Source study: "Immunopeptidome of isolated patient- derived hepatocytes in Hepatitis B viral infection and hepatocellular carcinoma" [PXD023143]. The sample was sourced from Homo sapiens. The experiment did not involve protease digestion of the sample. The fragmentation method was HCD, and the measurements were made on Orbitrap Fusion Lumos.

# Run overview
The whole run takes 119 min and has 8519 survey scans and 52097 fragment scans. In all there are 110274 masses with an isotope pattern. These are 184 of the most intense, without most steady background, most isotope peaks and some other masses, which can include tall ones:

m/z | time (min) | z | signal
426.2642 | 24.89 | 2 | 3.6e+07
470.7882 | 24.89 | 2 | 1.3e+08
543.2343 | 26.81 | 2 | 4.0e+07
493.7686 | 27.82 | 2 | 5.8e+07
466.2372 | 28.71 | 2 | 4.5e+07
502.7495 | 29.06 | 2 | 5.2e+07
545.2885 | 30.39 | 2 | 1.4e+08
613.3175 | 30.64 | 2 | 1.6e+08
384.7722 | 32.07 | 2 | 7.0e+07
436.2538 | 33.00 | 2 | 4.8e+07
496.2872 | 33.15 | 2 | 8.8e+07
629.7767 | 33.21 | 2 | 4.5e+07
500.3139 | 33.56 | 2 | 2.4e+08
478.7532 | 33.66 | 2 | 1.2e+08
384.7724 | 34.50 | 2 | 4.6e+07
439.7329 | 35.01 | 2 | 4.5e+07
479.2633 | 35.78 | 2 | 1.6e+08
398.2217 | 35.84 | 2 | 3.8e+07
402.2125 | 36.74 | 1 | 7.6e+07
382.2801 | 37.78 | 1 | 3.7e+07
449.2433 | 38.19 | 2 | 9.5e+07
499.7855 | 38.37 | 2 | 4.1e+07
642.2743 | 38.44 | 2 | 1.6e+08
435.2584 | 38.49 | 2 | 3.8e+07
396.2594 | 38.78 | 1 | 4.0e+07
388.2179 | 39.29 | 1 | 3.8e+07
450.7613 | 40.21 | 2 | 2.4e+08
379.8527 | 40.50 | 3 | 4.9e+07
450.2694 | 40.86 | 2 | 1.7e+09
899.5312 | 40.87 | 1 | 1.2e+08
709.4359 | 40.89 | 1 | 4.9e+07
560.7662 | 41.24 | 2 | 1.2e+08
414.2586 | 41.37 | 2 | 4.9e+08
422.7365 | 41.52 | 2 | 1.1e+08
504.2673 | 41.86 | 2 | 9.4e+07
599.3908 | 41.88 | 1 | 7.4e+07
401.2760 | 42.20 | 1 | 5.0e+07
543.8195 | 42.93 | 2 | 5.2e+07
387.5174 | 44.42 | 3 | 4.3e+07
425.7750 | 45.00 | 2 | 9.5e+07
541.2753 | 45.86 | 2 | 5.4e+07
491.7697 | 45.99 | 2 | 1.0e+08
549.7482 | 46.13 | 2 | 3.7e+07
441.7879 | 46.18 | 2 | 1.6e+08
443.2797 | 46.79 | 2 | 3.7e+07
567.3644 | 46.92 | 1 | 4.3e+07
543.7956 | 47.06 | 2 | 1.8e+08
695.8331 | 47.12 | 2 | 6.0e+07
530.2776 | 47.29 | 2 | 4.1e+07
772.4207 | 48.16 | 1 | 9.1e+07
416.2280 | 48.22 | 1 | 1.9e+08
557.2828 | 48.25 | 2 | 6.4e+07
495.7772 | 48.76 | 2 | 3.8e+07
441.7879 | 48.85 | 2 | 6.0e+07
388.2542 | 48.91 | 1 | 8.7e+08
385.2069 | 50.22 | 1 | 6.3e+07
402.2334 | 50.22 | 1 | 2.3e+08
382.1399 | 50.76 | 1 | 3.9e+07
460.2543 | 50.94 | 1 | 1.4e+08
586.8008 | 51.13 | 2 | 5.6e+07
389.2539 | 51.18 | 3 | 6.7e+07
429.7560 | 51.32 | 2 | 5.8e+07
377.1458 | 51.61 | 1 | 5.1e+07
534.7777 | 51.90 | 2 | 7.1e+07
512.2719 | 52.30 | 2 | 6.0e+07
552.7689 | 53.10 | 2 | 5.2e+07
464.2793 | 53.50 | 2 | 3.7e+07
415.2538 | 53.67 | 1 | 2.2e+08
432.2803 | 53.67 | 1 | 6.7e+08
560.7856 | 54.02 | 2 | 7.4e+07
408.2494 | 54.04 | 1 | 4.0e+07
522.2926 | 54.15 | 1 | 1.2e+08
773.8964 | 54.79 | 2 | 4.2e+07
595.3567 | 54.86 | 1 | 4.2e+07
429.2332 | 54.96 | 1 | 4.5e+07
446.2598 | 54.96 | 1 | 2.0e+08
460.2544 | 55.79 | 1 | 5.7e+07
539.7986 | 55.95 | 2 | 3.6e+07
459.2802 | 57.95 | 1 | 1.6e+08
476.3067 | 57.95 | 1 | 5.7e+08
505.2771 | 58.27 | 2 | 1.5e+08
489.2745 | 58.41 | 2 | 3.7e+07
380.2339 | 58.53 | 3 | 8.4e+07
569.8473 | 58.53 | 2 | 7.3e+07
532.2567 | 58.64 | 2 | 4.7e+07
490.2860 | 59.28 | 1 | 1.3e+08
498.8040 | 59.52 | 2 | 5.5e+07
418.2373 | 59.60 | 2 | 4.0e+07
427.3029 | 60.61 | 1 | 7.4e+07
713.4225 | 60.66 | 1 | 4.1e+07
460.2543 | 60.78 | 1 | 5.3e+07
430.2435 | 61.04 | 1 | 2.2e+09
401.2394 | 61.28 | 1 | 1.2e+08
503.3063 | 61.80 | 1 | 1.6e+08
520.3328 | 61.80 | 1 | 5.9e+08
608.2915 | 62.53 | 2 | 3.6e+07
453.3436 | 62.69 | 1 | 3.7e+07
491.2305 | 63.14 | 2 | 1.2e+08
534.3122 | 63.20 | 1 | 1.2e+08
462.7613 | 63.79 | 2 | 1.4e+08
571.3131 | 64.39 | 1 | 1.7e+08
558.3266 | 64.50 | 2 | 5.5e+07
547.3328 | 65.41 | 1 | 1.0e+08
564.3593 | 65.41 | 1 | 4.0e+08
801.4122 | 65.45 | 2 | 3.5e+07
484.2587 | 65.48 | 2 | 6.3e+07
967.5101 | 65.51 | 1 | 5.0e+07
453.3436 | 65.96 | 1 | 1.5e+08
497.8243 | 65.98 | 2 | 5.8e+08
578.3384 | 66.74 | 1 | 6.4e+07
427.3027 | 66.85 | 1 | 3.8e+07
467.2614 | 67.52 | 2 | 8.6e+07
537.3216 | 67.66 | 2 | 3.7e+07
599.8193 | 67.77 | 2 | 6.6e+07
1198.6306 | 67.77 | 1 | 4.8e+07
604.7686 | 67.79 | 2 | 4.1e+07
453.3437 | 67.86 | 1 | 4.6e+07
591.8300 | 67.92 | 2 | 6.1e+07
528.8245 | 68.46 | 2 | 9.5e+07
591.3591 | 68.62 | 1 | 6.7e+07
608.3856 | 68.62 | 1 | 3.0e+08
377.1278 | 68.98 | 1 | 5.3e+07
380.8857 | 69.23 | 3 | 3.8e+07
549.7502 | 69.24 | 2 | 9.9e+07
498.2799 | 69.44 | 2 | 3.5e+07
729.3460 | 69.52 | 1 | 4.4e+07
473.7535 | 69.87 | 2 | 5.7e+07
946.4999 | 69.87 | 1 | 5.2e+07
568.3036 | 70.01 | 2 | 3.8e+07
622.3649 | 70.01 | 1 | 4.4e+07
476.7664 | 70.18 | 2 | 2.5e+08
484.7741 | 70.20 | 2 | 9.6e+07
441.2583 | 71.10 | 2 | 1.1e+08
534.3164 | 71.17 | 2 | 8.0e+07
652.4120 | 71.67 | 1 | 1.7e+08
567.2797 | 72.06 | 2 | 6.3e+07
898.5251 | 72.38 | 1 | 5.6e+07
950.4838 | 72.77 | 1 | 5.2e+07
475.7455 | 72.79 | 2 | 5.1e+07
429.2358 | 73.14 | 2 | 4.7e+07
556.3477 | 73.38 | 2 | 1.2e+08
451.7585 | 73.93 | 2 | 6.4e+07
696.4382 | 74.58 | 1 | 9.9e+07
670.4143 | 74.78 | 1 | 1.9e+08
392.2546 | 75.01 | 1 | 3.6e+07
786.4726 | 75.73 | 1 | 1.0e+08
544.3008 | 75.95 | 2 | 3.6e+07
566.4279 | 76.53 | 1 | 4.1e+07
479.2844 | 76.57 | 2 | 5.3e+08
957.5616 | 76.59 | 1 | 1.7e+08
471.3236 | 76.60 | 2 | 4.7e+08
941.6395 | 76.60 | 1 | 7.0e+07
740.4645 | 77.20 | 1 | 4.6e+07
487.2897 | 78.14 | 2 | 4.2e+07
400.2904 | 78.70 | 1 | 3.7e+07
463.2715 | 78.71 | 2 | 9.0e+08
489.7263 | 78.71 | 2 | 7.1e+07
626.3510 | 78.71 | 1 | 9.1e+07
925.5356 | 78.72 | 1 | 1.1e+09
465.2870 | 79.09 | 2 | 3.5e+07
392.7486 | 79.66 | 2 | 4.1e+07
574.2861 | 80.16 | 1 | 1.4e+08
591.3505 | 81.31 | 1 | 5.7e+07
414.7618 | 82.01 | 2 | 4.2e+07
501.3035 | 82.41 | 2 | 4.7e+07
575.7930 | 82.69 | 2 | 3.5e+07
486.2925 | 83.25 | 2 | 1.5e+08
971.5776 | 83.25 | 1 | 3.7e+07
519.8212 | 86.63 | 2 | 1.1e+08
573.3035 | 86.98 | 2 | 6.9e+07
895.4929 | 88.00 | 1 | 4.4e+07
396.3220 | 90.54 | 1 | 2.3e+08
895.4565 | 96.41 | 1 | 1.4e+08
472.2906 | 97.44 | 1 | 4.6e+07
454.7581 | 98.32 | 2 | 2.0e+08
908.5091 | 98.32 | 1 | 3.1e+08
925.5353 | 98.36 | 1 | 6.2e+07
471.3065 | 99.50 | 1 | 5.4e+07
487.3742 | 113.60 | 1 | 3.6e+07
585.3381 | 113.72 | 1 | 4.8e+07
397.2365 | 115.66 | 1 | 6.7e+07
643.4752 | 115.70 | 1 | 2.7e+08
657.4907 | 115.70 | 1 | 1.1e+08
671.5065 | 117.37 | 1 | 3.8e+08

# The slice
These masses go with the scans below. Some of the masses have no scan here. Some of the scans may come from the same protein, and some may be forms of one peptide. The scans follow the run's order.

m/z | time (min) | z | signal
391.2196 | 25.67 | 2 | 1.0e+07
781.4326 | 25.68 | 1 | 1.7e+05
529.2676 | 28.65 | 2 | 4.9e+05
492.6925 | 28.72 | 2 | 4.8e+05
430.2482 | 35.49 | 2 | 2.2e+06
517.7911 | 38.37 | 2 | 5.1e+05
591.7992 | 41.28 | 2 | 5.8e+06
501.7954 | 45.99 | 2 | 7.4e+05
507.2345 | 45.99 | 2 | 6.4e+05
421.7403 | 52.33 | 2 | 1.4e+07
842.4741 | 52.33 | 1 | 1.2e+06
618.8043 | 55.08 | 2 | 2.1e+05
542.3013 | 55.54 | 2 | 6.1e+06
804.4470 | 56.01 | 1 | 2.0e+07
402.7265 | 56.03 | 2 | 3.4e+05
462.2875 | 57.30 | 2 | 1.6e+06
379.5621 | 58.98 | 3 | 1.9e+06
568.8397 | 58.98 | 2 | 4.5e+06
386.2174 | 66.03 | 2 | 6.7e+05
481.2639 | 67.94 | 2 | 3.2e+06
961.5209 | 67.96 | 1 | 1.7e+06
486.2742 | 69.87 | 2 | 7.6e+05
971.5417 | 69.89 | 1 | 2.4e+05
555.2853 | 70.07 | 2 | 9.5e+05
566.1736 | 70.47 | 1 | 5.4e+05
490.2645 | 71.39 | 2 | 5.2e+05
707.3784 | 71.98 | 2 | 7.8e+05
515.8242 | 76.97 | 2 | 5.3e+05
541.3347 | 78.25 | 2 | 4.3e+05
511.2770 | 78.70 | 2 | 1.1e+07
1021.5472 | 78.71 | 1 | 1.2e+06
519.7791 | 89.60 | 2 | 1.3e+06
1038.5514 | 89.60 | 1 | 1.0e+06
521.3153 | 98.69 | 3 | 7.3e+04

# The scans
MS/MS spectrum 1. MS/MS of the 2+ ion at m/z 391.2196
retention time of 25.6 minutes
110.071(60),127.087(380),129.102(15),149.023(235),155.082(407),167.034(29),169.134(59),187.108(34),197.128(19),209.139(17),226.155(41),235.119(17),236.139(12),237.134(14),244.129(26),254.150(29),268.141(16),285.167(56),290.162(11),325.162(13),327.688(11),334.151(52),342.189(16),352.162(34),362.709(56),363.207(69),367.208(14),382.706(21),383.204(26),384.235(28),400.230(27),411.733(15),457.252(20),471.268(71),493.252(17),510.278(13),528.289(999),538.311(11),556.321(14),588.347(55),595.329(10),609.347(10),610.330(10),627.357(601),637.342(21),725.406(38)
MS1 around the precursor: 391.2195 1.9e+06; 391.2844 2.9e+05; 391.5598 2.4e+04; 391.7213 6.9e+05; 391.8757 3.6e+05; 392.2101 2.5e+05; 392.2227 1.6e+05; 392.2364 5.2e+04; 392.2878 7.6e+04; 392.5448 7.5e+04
Rank 1: GPVGARGPA
How sure: 0.99
Lower-ranked matches: none
Fragment assignments: 528.289 = y6, 627.357 = y7, 155.082 = b2, 127.087 = a2, 471.268 = y5, 169.134 = int PV-CO, 362.709 = y8++, 285.167 = int GAR, 226.155 = a3, 187.108 = y2, 254.150 = b3, 384.235 = int VGAR, 400.230 = y4, 383.204 = y4-NH3, 244.129 = y3, 382.706 = precursor-NH3++, 197.128 = int PV, 342.189 = int GARG, 236.139 = y5++, 538.311 = b6, 610.330 = y7-NH3, 595.329 = b7

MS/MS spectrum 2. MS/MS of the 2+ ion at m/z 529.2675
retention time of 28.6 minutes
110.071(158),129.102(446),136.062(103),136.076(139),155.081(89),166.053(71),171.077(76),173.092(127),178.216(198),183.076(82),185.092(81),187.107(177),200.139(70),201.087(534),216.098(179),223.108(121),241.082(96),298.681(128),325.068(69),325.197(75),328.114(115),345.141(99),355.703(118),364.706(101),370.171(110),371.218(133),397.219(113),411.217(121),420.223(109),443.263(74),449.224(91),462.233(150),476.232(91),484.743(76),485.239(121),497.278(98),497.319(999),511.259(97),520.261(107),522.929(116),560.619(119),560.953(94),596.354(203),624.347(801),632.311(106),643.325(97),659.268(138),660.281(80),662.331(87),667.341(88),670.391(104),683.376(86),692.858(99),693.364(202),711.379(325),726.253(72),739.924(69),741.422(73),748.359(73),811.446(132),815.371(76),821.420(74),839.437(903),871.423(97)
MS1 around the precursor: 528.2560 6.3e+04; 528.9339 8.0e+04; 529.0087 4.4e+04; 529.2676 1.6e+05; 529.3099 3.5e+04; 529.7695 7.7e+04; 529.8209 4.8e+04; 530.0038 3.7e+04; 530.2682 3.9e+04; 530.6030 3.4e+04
Rank 1: APREGISQEA
How sure: 0.90
Lower-ranked matches: none
Fragment assignments: 839.437 = b8, 624.347 = b6, 201.087 = y2-H2O, 711.379 = b7, 596.354 = a6, 693.364 = b7-H2O, 811.446 = a8, 485.239 = y9-NH3++, 411.217 = b8-H2O++, 420.223 = b8++, 520.261 = precursor-H2O++, 345.141 = int SQE, 871.423 = y8-H2O, 511.259 = b5, 476.232 = b9-NH3++, 484.743 = b9++, 325.197 = b3, 821.420 = b8-H2O

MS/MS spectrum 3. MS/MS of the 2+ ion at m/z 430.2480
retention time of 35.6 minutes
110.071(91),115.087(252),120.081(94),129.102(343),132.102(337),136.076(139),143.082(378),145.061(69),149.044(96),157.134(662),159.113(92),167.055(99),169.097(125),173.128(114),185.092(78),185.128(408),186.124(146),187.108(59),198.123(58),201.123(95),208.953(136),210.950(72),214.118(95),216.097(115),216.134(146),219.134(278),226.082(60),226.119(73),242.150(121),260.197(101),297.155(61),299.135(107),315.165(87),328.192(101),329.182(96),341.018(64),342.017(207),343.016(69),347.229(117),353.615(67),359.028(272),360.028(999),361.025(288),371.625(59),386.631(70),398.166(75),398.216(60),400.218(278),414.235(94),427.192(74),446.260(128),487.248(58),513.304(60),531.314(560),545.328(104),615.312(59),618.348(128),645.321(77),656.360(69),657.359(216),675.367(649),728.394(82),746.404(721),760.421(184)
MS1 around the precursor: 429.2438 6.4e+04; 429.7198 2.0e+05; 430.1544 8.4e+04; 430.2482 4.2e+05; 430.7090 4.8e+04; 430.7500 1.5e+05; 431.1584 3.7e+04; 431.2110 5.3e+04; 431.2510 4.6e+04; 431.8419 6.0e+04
Rank 1: LAGSPSSKL
How sure: 0.99
Lower-ranked matches: none
Fragment assignments: 746.404 = y8, 157.134 = a2, 675.367 = y7, 531.314 = y5, 185.128 = b2, 132.102 = y1, 400.218 = int PSSK, 657.359 = y7-H2O, 618.348 = y6, 242.150 = b3, 347.229 = y3, 216.097 = int AGS, 260.197 = y2, 329.182 = b4, 728.394 = b8, 513.304 = y5-H2O

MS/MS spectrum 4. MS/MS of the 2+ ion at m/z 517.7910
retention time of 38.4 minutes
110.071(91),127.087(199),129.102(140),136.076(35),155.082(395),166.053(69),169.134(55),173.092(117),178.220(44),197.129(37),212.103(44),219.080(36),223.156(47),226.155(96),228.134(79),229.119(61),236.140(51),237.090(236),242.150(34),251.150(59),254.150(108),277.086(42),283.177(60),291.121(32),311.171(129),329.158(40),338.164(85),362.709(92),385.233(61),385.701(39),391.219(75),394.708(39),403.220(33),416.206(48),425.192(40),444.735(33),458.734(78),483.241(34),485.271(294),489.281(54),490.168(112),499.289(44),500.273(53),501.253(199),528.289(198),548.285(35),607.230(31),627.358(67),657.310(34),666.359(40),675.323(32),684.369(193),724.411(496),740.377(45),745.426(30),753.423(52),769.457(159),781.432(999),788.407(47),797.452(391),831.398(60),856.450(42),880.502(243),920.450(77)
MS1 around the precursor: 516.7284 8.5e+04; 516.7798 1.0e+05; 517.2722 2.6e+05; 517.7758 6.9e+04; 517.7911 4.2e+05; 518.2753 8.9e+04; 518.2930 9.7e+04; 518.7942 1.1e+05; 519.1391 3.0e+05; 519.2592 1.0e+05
Against scan 1, this peptide measures about 253.14 Da heavier. The peaks in common include scan 1's b2, b3, y6, y7 and y8++. Shifted by that mass: that scan's y5 to 724.411 (y8 here).
Rank 1: GPVGPVGARGPA
How sure: 0.98
Lower-ranked matches: none
Fragment assignments: 781.432 = y9, 724.411 = y8, 155.082 = b2, 880.502 = y10, 127.087 = a2, 528.289 = y6, 311.171 = b4, 254.150 = b3, 226.155 = a3, 362.709 = y8++, 228.134 = int VGA, 391.219 = y9++, 627.358 = y7, 283.177 = a4, 169.134 = int PV-CO, 489.281 = y11++, 236.140 = b3-H2O, 197.129 = int PV

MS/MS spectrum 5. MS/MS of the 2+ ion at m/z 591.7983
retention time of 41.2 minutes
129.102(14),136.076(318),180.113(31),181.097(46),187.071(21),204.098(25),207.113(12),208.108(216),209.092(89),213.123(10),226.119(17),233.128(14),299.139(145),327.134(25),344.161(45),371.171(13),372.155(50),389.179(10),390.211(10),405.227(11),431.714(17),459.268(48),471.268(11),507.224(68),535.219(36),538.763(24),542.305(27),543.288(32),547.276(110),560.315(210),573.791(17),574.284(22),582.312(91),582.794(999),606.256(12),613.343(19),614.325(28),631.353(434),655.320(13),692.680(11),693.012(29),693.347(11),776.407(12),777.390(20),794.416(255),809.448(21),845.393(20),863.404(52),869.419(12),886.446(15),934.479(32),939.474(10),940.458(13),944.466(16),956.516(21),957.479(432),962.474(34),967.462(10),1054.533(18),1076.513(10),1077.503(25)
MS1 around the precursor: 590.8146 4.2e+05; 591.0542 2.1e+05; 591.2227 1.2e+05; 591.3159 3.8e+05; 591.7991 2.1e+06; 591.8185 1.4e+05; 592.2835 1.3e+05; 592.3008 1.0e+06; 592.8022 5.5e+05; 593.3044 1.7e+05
Rank 1: QPYYATRVNA
How sure: 0.99
Lower-ranked matches: none
Fragment assignments: 582.794 = precursor-H2O++, 631.353 = y6, 957.479 = y8, 136.076 = imm(Y), 794.416 = y7, 208.108 = b2-H2O, 560.315 = y5, 299.139 = int YY-CO, 547.276 = b9++, 209.092 = b2-NH3, 863.404 = b7-NH3, 372.155 = b3-NH3, 459.268 = y4, 535.219 = b4-NH3, 962.474 = b8-NH3, 543.288 = y5-NH3, 614.325 = y6-NH3, 542.305 = y5-H2O, 327.134 = int YY, 204.098 = y2, 538.763 = b9-NH3++, 187.071 = y2-NH3, 777.390 = y7-NH3, 613.343 = y6-H2O, 1054.533 = y9, 226.119 = b2, 431.714 = b7-H2O++, 940.458 = y8-NH3, 371.171 = b3-H2O, 606.256 = b5-NH3, 776.407 = y7-H2O, 471.268 = int TRVN, 939.474 = y8-H2O, 389.179 = b3, 1076.513 = b9-NH3

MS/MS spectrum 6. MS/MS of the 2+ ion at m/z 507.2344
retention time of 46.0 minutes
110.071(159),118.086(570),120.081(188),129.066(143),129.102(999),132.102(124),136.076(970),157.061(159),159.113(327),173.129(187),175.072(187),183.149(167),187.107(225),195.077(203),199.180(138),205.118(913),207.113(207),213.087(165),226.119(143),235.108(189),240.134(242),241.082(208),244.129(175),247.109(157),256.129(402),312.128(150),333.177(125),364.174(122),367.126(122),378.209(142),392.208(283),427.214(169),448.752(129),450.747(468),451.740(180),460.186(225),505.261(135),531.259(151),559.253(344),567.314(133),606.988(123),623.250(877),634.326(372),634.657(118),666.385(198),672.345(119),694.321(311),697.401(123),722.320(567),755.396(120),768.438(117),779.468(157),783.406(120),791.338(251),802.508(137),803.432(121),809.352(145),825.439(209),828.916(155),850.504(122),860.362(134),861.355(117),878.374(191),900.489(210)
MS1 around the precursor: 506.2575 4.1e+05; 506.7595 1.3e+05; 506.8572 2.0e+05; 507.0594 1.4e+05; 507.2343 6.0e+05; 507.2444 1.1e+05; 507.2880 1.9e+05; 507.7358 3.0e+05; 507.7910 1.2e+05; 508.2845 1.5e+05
Rank 1: YPNTM[Oxidation]VSSV
How sure: 0.75
Lower-ranked matches: none
Fragment assignments: 136.076 = imm(Y), 205.118 = y2, 623.250 = b5, 118.086 = y1, 722.320 = b6, 559.253 = b5-CH4SO, 694.321 = a6, 791.338 = b7-H2O, 460.186 = int PNTM[Oxidation], 187.107 = y2-H2O, 878.374 = b8-H2O, 809.352 = b7

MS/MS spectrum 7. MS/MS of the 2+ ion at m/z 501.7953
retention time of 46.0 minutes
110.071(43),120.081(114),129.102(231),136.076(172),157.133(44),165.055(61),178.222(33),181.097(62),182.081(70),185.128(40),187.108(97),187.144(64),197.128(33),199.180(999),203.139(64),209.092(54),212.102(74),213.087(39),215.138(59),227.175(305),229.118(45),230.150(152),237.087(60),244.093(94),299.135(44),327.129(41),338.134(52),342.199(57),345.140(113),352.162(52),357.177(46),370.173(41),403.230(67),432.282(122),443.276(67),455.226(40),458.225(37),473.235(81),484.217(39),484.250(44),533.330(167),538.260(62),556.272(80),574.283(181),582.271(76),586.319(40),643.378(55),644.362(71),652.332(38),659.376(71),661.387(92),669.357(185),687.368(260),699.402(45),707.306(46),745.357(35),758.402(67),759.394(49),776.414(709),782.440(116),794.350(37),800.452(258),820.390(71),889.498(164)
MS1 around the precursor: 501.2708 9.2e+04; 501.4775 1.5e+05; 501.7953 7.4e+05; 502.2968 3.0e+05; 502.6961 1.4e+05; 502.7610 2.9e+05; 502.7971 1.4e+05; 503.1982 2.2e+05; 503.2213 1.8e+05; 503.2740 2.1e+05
Rank 1: LLDQTKTLA
How sure: 0.99
Lower-ranked matches: none
Fragment assignments: 199.180 = a2, 776.414 = y7, 227.175 = b2, 800.452 = b7, 533.330 = y5, 889.498 = y8, 230.150 = int TK, 432.282 = y4, 782.440 = b7-H2O, 345.140 = int DQT, 244.093 = int DQ, 661.387 = y6, 473.235 = int DQTK, 644.362 = y6-NH3, 758.402 = y7-H2O, 187.144 = int TL-CO, 203.139 = y2, 215.138 = int TL, 342.199 = b3, 643.378 = y6-H2O, 759.394 = y7-NH3, 357.177 = int LDQ, 229.118 = int LD, 699.402 = b6, 327.129 = int DQT-H2O, 185.128 = y2-H2O, 458.225 = int LDQT, 197.128 = int TL-H2O

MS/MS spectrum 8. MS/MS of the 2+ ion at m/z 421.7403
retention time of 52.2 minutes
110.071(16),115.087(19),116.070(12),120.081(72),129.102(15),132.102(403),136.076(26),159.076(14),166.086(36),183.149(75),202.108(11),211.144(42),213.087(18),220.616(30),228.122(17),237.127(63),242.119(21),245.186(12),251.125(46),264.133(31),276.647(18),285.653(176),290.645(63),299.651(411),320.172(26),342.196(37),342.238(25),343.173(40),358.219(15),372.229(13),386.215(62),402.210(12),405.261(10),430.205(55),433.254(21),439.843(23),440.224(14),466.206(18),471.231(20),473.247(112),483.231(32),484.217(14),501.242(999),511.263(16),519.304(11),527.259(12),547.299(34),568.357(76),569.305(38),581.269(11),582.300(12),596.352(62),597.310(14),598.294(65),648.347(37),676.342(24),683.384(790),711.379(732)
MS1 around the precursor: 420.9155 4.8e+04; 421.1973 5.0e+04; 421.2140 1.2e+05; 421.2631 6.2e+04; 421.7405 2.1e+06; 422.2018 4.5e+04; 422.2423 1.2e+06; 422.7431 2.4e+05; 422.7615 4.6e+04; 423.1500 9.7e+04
Rank 1: DARSAPLI
How sure: 0.85
Lower-ranked matches: none
Fragment assignments: 501.242 = b5, 683.384 = a7, 711.379 = b7, 299.651 = b6++, 132.102 = y1, 473.247 = a5, 183.149 = int PL-CO, 598.294 = b6, 290.645 = b6-H2O++, 386.215 = int ARSA, 430.205 = b4, 251.125 = b5++, 211.144 = int PL, 343.173 = b3, 483.231 = b5-H2O, 342.238 = y3, 242.119 = b5-H2O++, 484.217 = b5-NH3, 159.076 = a2, 402.210 = a4, 245.186 = y2, 581.269 = b6-NH3

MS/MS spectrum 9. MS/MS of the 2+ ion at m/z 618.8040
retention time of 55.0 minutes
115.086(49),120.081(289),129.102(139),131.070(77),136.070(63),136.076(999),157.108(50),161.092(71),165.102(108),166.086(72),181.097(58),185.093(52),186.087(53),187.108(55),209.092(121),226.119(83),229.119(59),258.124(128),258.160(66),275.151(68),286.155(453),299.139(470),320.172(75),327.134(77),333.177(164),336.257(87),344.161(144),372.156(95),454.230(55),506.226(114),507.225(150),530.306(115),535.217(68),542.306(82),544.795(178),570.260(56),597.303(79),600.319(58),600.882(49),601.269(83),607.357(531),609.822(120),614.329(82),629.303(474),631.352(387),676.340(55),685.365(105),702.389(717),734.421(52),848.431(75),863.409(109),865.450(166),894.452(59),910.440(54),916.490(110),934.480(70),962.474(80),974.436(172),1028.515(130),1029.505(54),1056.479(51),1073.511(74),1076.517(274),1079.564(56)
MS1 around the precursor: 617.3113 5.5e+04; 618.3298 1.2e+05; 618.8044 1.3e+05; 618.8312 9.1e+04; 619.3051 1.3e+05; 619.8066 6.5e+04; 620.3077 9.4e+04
Rank 1: [Gln->pyro-Glu]-QPYYATRVNAA
How sure: 0.99
Lower-ranked matches: none
Fragment assignments: 136.076 = imm(Y), 702.389 = y7, 299.139 = int YY-CO, 631.352 = y6, 1076.517 = b9, 865.450 = y8, 507.225 = a4, 344.161 = a3, 1028.515 = y9, 209.092 = b2, 530.306 = y5, 863.409 = b7, 685.365 = y7-NH3, 372.156 = b3, 614.329 = y6-NH3, 962.474 = b8, 327.134 = int YY, 848.431 = y8-NH3, 161.092 = y2, 934.480 = a8, 535.217 = b4, 181.097 = a2, 186.087 = int NA

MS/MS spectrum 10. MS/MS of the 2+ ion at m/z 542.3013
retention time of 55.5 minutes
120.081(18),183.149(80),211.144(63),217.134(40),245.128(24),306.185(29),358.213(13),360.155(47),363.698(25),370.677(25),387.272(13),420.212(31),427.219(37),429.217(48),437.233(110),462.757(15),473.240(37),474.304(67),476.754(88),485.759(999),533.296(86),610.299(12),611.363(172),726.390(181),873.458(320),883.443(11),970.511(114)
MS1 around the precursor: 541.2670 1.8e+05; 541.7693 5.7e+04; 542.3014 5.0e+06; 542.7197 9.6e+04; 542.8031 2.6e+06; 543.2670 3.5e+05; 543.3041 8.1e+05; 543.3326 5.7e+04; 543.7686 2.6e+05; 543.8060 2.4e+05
Rank 1: LPFDHSRVI
How sure: 0.99
Lower-ranked matches: none
Fragment assignments: 485.759 = y8++, 873.458 = y7, 726.390 = y6, 611.363 = y5, 970.511 = y8, 437.233 = y7++, 476.754 = b8++, 533.296 = precursor-H2O++, 183.149 = a2, 474.304 = y4, 211.144 = b2, 360.155 = int PFD, 217.134 = int PF-CO, 473.240 = b4, 427.219 = b7++, 306.185 = y5++, 363.698 = y6++, 245.128 = int PF, 120.081 = imm(F), 358.213 = b3, 387.272 = y3, 610.299 = b5

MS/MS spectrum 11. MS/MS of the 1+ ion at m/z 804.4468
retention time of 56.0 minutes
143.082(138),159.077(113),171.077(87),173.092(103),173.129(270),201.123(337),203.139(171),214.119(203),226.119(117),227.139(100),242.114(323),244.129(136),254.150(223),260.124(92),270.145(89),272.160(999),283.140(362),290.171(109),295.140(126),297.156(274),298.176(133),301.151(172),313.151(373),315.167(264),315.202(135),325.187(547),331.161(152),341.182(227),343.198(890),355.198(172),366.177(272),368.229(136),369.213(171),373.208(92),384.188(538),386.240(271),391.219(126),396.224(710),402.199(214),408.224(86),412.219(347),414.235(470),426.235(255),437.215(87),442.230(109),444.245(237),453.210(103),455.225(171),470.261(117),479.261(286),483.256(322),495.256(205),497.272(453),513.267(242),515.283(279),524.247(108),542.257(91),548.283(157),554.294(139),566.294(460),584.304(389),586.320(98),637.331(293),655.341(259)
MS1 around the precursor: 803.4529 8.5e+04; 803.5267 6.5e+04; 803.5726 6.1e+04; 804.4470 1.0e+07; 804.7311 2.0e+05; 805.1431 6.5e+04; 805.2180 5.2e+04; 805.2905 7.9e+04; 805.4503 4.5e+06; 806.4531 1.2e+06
Rank 1: SIAAATSAL
How sure: 0.99
Lower-ranked matches: none
Fragment assignments: 272.160 = b3, 343.198 = b4, 396.224 = b5-H2O, 325.187 = b4-H2O, 414.235 = b5, 497.272 = b6-H2O, 584.304 = b7-H2O, 201.123 = b2, 242.114 = int ATS-H2O, 515.283 = b6, 386.240 = a5, 173.129 = a2, 315.167 = int AAAT, 655.341 = b8-H2O, 444.245 = y5-H2O, 214.119 = int AAA, 203.139 = y2, 331.161 = int AATS, 143.082 = int AA, 244.129 = int AAT, 315.202 = a4, 391.219 = y4, 226.119 = int AAT-H2O, 159.077 = int SA, 290.171 = y3, 173.092 = int AT, 586.320 = y7-H2O, 260.124 = int ATS, 373.208 = y4-H2O

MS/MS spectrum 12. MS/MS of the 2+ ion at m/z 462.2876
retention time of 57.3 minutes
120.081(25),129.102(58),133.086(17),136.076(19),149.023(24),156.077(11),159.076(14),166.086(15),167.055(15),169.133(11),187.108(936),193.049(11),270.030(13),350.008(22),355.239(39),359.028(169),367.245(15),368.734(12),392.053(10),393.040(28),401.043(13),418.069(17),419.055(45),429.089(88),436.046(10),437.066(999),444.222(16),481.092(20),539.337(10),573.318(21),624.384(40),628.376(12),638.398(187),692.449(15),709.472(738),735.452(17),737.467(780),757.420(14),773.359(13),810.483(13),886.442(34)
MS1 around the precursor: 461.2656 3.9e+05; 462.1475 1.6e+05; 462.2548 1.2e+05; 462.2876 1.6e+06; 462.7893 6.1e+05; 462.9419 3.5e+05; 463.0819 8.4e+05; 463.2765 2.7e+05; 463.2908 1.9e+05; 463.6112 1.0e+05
Rank 1: LPRLTGVPA
How sure: 0.98
Lower-ranked matches: none
Fragment assignments: 187.108 = y2, 737.467 = b7, 709.472 = a7, 638.398 = b6, 624.384 = int PRLTGV, 367.245 = b3, 159.076 = int TG, 810.483 = y8

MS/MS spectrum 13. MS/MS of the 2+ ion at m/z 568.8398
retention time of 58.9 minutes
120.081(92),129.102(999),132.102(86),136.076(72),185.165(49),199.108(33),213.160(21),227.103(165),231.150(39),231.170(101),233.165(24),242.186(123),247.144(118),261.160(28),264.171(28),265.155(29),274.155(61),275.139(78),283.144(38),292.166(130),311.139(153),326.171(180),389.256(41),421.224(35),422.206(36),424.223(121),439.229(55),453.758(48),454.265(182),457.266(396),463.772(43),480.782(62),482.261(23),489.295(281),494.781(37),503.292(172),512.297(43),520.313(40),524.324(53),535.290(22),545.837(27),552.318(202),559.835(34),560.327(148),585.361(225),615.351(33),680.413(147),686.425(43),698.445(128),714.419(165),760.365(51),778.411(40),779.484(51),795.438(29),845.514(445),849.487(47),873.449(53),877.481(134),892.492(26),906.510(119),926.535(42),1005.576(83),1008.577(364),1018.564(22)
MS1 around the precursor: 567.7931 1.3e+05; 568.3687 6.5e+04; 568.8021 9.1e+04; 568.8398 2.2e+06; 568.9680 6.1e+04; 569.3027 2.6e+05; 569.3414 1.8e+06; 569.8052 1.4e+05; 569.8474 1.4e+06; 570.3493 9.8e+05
Rank 1: KYFLKPEVL
How sure: 0.99
Lower-ranked matches: none
Fragment assignments: 845.514 = y7, 457.266 = y4, 1008.577 = y8, 585.361 = y5, 552.318 = b4, 454.265 = int KPEV, 326.171 = int PEV, 503.292 = b8++, 227.103 = int PE, 311.139 = int YF, 560.327 = precursor-NH3++, 680.413 = b5, 292.166 = b2, 698.445 = y6, 242.186 = int LK, 424.223 = int YFL, 906.510 = b7, 231.170 = y2, 120.081 = imm(F), 132.102 = y1, 1005.576 = b8, 275.139 = b2-NH3, 136.076 = imm(Y), 274.155 = b2-H2O, 439.229 = b3, 524.324 = a4, 453.758 = b7++, 389.256 = int FLK, 283.144 = int YF-CO, 494.781 = b8-NH3++, 422.206 = b3-NH3, 421.224 = b3-H2O, 559.835 = precursor-H2O++, 199.108 = int PE-CO, 261.160 = int FL, 264.171 = a2, 233.165 = int FL-CO, 535.290 = b4-NH3, 213.160 = y2-H2O

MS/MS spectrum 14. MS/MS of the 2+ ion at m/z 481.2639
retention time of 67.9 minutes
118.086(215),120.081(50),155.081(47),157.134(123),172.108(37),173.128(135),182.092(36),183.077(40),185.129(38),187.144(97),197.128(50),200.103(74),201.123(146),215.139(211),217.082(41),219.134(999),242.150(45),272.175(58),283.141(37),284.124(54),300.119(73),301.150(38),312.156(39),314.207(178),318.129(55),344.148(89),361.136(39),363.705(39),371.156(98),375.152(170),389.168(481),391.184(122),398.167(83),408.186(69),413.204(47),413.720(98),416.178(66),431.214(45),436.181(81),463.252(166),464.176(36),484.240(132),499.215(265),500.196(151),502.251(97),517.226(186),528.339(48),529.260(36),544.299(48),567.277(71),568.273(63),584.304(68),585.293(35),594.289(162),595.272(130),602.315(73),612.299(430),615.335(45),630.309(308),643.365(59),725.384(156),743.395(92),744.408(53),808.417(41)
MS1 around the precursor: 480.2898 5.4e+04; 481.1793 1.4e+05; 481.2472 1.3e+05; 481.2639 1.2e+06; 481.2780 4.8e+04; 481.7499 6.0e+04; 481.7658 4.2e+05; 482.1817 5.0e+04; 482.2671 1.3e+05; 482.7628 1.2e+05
Rank 1: QATDTILTV
How sure: 0.99
Lower-ranked matches: none
Fragment assignments: 219.134 = y2, 389.168 = int ATDT, 612.299 = b6-H2O, 630.309 = b6, 499.215 = b5-H2O, 118.086 = y1, 215.139 = int TI, 517.226 = b5, 314.207 = y3-H2O, 725.384 = b7-H2O, 500.196 = b5-NH3, 201.123 = y2-H2O, 187.144 = int TI-CO, 743.395 = b7, 398.167 = b4-H2O, 200.103 = b2, 300.119 = int TDT-H2O, 602.315 = a6, 416.178 = b4, 643.365 = y6-H2O, 318.129 = int TDT, 284.124 = b3-NH3, 744.408 = y7-H2O, 197.128 = int TI-H2O, 528.339 = y5-H2O, 431.214 = int TDTI, 217.082 = int TD, 183.077 = b2-NH3, 301.150 = b3, 172.108 = a2, 283.141 = b3-H2O, 182.092 = b2-H2O

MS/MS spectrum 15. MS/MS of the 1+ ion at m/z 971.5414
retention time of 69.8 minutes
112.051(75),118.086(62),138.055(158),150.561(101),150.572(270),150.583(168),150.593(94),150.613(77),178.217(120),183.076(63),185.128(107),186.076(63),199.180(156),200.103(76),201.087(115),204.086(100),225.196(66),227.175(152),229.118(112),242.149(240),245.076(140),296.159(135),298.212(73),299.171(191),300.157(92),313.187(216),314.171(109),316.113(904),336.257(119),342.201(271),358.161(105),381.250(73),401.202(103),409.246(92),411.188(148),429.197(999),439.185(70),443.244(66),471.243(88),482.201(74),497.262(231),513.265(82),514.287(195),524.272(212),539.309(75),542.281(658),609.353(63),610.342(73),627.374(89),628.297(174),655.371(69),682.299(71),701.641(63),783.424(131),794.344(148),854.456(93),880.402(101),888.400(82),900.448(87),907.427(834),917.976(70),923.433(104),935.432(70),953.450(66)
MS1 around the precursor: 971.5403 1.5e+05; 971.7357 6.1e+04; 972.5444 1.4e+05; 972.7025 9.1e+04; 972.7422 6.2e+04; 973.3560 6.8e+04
Rank 1: LLDEAIQAV
How sure: 0.99
Lower-ranked matches: none
Fragment assignments: 542.281 = b5, 342.201 = b3, 524.272 = b5-H2O, 514.287 = a5, 299.171 = y3-H2O, 199.180 = a2, 227.175 = b2, 783.424 = b7, 854.456 = b8, 627.374 = a6, 471.243 = b4, 655.371 = b6, 118.086 = y1

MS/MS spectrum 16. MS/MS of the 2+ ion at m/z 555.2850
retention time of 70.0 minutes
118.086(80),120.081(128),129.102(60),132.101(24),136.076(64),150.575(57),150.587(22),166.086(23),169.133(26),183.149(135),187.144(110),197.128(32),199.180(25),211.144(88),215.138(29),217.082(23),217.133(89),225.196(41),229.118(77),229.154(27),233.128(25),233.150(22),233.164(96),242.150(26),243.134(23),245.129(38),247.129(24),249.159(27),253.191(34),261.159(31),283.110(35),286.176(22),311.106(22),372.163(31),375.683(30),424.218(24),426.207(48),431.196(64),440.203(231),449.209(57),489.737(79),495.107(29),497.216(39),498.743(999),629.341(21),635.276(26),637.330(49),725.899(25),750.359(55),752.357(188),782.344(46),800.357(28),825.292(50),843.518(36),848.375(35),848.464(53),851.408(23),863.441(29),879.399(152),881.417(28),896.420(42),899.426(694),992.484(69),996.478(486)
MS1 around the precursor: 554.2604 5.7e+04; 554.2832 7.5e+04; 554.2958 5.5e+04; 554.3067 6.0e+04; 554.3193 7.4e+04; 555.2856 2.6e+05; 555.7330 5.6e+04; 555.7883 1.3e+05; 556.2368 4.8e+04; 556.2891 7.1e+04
Rank 1: LPFDRFSEV
How sure: 0.99
Lower-ranked matches: none
Fragment assignments: 498.743 = y8++, 899.426 = y7, 996.478 = y8, 752.357 = y6, 183.149 = a2, 120.081 = imm(F), 217.133 = int PF-CO, 211.144 = b2, 118.086 = y1, 489.737 = y8-H2O++, 229.118 = y2-H2O, 992.484 = b8, 750.359 = int PFDRFS, 637.330 = y5, 245.129 = int PF, 863.441 = b7, 881.417 = y7-H2O, 247.129 = y2, 217.082 = int SE, 629.341 = b5

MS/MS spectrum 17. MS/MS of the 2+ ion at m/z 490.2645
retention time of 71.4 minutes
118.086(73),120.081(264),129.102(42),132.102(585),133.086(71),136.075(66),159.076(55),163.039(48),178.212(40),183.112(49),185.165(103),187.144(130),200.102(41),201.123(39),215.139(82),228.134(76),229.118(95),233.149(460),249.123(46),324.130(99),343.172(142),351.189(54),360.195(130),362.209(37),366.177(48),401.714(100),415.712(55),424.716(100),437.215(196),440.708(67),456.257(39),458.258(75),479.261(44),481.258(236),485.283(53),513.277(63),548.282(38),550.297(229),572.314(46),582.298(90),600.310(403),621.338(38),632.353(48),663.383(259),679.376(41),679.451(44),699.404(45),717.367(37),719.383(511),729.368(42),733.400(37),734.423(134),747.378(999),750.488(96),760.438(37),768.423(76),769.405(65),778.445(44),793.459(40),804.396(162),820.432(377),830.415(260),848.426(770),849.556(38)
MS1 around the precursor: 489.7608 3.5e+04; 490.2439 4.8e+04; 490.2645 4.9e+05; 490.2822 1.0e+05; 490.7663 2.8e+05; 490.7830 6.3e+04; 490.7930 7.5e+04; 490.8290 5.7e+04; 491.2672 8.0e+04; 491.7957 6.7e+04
Rank 1: DARIGSFTI
How sure: 0.99
Lower-ranked matches: none
Fragment assignments: 747.378 = b7, 848.426 = b8, 132.102 = y1, 719.383 = a7, 233.149 = y2, 600.310 = b6, 820.432 = a8, 120.081 = imm(F), 830.415 = b8-H2O, 481.258 = precursor-H2O++, 343.172 = b3, 424.716 = b8++, 582.298 = b6-H2O, 215.139 = y2-H2O, 513.277 = b5, 159.076 = a2, 415.712 = b8-H2O++, 485.283 = a5, 572.314 = a6, 249.123 = int FT, 729.368 = b7-H2O, 793.459 = y7, 456.257 = b4, 362.209 = y3-H2O

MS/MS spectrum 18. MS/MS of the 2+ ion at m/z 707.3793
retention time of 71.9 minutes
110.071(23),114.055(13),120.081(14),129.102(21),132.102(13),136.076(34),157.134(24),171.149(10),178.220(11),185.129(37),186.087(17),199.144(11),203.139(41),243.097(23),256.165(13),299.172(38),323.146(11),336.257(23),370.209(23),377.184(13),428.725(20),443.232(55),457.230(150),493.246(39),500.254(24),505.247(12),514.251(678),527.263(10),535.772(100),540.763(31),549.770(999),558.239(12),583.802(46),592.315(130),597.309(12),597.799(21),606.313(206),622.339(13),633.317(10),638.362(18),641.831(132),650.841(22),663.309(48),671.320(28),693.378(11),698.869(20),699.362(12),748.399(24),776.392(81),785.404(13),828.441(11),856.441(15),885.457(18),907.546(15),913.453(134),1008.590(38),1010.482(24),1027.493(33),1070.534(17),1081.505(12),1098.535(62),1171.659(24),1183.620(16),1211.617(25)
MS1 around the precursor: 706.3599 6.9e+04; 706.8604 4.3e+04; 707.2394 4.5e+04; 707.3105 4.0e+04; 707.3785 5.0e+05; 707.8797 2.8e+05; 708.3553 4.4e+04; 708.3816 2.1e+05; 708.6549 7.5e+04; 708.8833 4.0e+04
Rank 1: [Acetyl]-AEYTRLHNALAL
How sure: 0.99
Lower-ranked matches: none
Fragment assignments: 549.770 = b9++, 514.251 = b8++, 606.313 = b10++, 457.230 = b7++, 913.453 = b7, 641.831 = b11++, 776.392 = b6, 1098.535 = b9, 663.309 = b5, 203.139 = y2, 299.172 = int NAL, 1008.590 = y9, 185.129 = y2-H2O, 136.076 = imm(Y), 1027.493 = b8, 540.763 = b9-H2O++, 1211.617 = b10, 1171.659 = y10, 748.399 = a6, 370.209 = int NALA, 243.097 = b2, 110.071 = imm(H), 597.799 = b10-NH3++, 698.869 = precursor-NH3++, 638.362 = y6, 885.457 = a7, 186.087 = int NA, 1070.534 = a9, 1183.620 = a10, 907.546 = y8, 114.055 = b1, 132.102 = y1, 256.165 = int ALA, 505.247 = b8-H2O++, 597.309 = b10-H2O++, 1081.505 = b9-NH3, 323.146 = int HNA, 633.317 = b11-NH3++

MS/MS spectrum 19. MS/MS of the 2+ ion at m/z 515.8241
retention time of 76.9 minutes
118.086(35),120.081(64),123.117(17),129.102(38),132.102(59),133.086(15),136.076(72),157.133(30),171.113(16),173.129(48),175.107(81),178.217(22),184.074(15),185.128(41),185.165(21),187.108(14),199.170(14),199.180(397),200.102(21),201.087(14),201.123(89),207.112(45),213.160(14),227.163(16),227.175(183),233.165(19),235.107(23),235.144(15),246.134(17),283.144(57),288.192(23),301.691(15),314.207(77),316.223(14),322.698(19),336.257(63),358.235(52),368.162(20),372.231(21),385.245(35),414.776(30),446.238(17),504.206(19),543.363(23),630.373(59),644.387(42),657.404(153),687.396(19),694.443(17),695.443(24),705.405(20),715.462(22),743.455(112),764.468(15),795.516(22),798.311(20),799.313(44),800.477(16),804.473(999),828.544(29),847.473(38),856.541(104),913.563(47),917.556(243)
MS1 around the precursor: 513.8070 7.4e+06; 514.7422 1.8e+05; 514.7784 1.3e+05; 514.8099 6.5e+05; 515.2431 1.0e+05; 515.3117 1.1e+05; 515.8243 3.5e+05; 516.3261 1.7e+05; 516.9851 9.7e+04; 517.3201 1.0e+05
Rank 1: ILFNRVLGV
How sure: 0.99
Lower-ranked matches: none
Fragment assignments: 804.473 = y7, 199.180 = a2, 917.556 = y8, 227.175 = b2, 657.404 = y6, 743.455 = b6, 856.541 = b7, 175.107 = y2, 120.081 = imm(F), 913.563 = b8, 644.387 = b5, 118.086 = y1, 828.544 = a7, 288.192 = y3, 543.363 = y5, 715.462 = a6, 185.165 = int VL-CO, 372.231 = b6++, 322.698 = b5++, 171.113 = int LG, 213.160 = int VL

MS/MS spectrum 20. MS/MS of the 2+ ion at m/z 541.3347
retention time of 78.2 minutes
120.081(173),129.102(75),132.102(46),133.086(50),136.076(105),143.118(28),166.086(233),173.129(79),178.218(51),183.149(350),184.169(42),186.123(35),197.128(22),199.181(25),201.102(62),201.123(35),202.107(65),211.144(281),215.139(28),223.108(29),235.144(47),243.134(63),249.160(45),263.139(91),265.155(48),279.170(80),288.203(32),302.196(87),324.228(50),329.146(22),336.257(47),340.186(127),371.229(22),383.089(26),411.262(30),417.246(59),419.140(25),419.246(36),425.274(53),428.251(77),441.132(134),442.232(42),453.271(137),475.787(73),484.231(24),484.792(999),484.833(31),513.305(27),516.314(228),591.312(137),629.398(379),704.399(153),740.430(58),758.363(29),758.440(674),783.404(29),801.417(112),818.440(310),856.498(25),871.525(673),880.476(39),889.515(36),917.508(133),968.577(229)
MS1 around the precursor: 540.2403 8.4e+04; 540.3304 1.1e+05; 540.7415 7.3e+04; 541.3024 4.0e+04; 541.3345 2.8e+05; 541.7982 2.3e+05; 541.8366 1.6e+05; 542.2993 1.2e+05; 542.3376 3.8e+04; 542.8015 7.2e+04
Rank 1: LPLEIVERI
How sure: 0.99
Lower-ranked matches: none
Fragment assignments: 484.792 = y8++, 758.440 = y6, 871.525 = y7, 629.398 = y5, 183.149 = a2, 211.144 = b2, 968.577 = y8, 516.314 = y4, 453.271 = b4, 340.186 = int PLE, 475.787 = b8++, 243.134 = int LE, 417.246 = y3, 740.430 = y6-H2O, 425.274 = a4, 324.228 = b3, 132.102 = y1, 288.203 = y2, 215.139 = int LE-CO

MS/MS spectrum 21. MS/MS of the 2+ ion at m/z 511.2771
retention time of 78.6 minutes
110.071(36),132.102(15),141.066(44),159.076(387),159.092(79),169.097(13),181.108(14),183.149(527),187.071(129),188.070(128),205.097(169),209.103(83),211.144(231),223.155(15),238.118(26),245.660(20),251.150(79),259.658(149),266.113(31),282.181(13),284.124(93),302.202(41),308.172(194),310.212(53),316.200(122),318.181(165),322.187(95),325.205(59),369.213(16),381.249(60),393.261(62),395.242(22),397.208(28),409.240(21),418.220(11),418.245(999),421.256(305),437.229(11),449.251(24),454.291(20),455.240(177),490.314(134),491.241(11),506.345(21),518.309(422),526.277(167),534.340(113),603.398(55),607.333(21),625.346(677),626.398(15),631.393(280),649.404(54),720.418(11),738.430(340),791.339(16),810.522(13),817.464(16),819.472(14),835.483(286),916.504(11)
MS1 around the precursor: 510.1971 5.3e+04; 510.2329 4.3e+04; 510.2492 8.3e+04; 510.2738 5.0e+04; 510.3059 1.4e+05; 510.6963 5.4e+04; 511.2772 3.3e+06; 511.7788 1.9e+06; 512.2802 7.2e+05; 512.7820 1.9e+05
Rank 1: DAPIVAHLW
How sure: 0.99
Lower-ranked matches: none
Fragment assignments: 418.245 = y7++, 625.346 = y5, 183.149 = int PI-CO, 518.309 = int PIVAH, 159.076 = a2, 738.430 = y6, 421.256 = int IVAH, 835.483 = y7, 631.393 = int PIVAHL, 211.144 = int PI, 308.172 = int VAH, 455.240 = y3, 205.097 = y1, 526.277 = y4, 318.181 = y2, 187.071 = b2, 322.187 = int AHL, 284.124 = b3, 209.103 = int AH, 159.092 = imm(W), 251.150 = int HL, 381.249 = int APIV, 310.212 = int PIV, 110.071 = imm(H), 266.113 = b3-H2O, 397.208 = b4, 369.213 = a4, 817.464 = b8, 223.155 = int HL-CO, 181.108 = int AH-CO, 169.097 = int AP, 282.181 = int API, 437.229 = y3-H2O

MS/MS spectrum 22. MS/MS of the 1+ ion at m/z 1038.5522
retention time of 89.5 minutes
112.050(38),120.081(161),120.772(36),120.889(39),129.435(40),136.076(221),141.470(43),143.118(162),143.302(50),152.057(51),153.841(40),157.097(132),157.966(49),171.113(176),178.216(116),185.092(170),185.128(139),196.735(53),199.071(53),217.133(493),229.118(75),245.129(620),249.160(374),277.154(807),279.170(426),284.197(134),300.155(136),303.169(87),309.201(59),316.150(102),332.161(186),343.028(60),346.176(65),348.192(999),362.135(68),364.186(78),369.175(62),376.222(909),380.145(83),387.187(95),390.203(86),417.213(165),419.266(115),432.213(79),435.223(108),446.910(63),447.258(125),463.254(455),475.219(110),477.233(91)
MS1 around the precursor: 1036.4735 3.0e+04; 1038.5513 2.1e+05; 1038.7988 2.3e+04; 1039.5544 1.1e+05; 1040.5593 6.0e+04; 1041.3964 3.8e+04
Rank 1: YLAVESPFL
How sure: 0.99
Lower-ranked matches: none
Fragment assignments: 348.192 = b3, 376.222 = y3, 277.154 = b2, 245.129 = int PF, 217.133 = int PF-CO, 463.254 = y4, 279.170 = y2, 249.160 = a2, 136.076 = imm(Y), 332.161 = int SPF, 171.113 = int AV, 185.092 = int SP, 143.118 = int AV-CO, 120.081 = imm(F), 185.128 = int LA, 300.155 = int AVE, 284.197 = int LAV, 157.097 = int SP-CO, 447.258 = b4, 419.266 = a4, 316.150 = int VES, 387.187 = int AVES, 229.118 = int VE

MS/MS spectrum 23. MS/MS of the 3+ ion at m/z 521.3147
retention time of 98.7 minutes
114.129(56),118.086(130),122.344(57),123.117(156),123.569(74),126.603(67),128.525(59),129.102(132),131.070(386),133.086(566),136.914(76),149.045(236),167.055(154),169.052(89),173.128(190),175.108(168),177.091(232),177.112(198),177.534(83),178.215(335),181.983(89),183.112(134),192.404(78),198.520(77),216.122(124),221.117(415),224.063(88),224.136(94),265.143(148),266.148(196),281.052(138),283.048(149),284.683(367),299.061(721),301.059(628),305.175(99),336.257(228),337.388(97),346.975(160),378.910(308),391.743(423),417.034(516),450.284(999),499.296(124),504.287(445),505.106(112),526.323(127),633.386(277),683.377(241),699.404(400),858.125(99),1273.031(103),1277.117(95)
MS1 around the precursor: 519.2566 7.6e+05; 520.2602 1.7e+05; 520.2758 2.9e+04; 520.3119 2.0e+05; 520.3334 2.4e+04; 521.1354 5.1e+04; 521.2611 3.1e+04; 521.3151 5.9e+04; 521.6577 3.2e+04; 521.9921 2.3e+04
Rank 1: no peptide assigned

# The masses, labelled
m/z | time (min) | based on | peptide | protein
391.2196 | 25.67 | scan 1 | GPVGARGPA | COL1A1
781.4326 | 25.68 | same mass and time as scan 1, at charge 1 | GPVGARGPA | COL1A1
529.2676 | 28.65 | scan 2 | APREGISQEA | TLN1
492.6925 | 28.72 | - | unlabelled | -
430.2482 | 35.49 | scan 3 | LAGSPSSKL | EHHADH
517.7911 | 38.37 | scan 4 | GPVGPVGARGPA | COL1A1
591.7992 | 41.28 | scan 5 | QPYYATRVNA | PTPN6
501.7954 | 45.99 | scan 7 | LLDQTKTLA | TLN1
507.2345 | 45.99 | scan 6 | YPNTM[Oxidation]VSSV (uncertain) | STAM, if the peptide is right
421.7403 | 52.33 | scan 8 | DARSAPLI | NCEH1
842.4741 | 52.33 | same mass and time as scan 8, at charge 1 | DARSAPLI | NCEH1
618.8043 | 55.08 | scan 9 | [Gln->pyro-Glu]-QPYYATRVNAA | PTPN6
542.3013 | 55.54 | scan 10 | LPFDHSRVI | PTPN6
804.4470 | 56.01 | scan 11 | SIAAATSAL | TLN1 (or a close relative)
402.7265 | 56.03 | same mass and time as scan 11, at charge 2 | SIAAATSAL | TLN1 (or a close relative)
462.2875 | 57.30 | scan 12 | LPRLTGVPA | EHHADH
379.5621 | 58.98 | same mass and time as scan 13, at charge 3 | KYFLKPEVL | NCEH1
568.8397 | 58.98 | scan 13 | KYFLKPEVL | NCEH1
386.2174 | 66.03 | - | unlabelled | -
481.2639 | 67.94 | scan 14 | QATDTILTV | TLN1
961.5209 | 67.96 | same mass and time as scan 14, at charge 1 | QATDTILTV | TLN1
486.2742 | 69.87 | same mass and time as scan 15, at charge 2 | LLDEAIQAV | VPS35
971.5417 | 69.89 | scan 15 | LLDEAIQAV | VPS35
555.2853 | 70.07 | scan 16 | LPFDRFSEV | EXOC5
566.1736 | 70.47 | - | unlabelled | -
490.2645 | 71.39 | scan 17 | DARIGSFTI | HSPA4L
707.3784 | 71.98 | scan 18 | [Acetyl]-AEYTRLHNALAL | EHHADH
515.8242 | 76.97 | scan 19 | ILFNRVLGV | PLA2G4A
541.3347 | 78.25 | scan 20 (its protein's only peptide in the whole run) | LPLEIVERI | LIPG (rests on one peptide)
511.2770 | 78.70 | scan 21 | DAPIVAHLW | CPT1A
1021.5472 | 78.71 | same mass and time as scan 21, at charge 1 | DAPIVAHLW | CPT1A
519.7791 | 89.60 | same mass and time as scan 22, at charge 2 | YLAVESPFL | CPT1A
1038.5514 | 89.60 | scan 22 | YLAVESPFL | CPT1A
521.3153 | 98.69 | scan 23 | unlabelled | -

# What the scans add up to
- Scans 1 and 4: 2 peptides of Collagen alpha-1(I) chain (COL1A1, P02452). These scans cover residues 1076-1087 of its 1464 residues.
- Scans 2, 7, 11 and 14: 4 peptides of Talin-1 (TLN1, Q9Y490). These scans cover residues 800-808, 1688-1697, 1761-1769 and 2351-2359 of its 2541 residues. 1 of the peptides could also come from a close relative.
- Scans 3, 12 and 18: 3 peptides of Peroxisomal bifunctional enzyme (EHHADH, Q08426). These scans cover residues 2-13, 139-147 and 715-723 of its 723 residues.
- Scans 5, 9 and 10: 3 peptides of Tyrosine-protein phosphatase non-receptor type 6 (PTPN6, P29350). These scans cover residues 211-221 and 280-288 of its 595 residues.
- Scans 8 and 13: 2 peptides of Neutral cholesterol ester hydrolase 1 (NCEH1, Q6PIU2). These scans cover residues 167-175 and 321-328 of its 408 residues.
- Scans 21 and 22: 2 peptides of Carnitine O-palmitoyltransferase 1, liver isoform (CPT1A, P50416). These scans cover residues 477-485 and 666-674 of its 773 residues.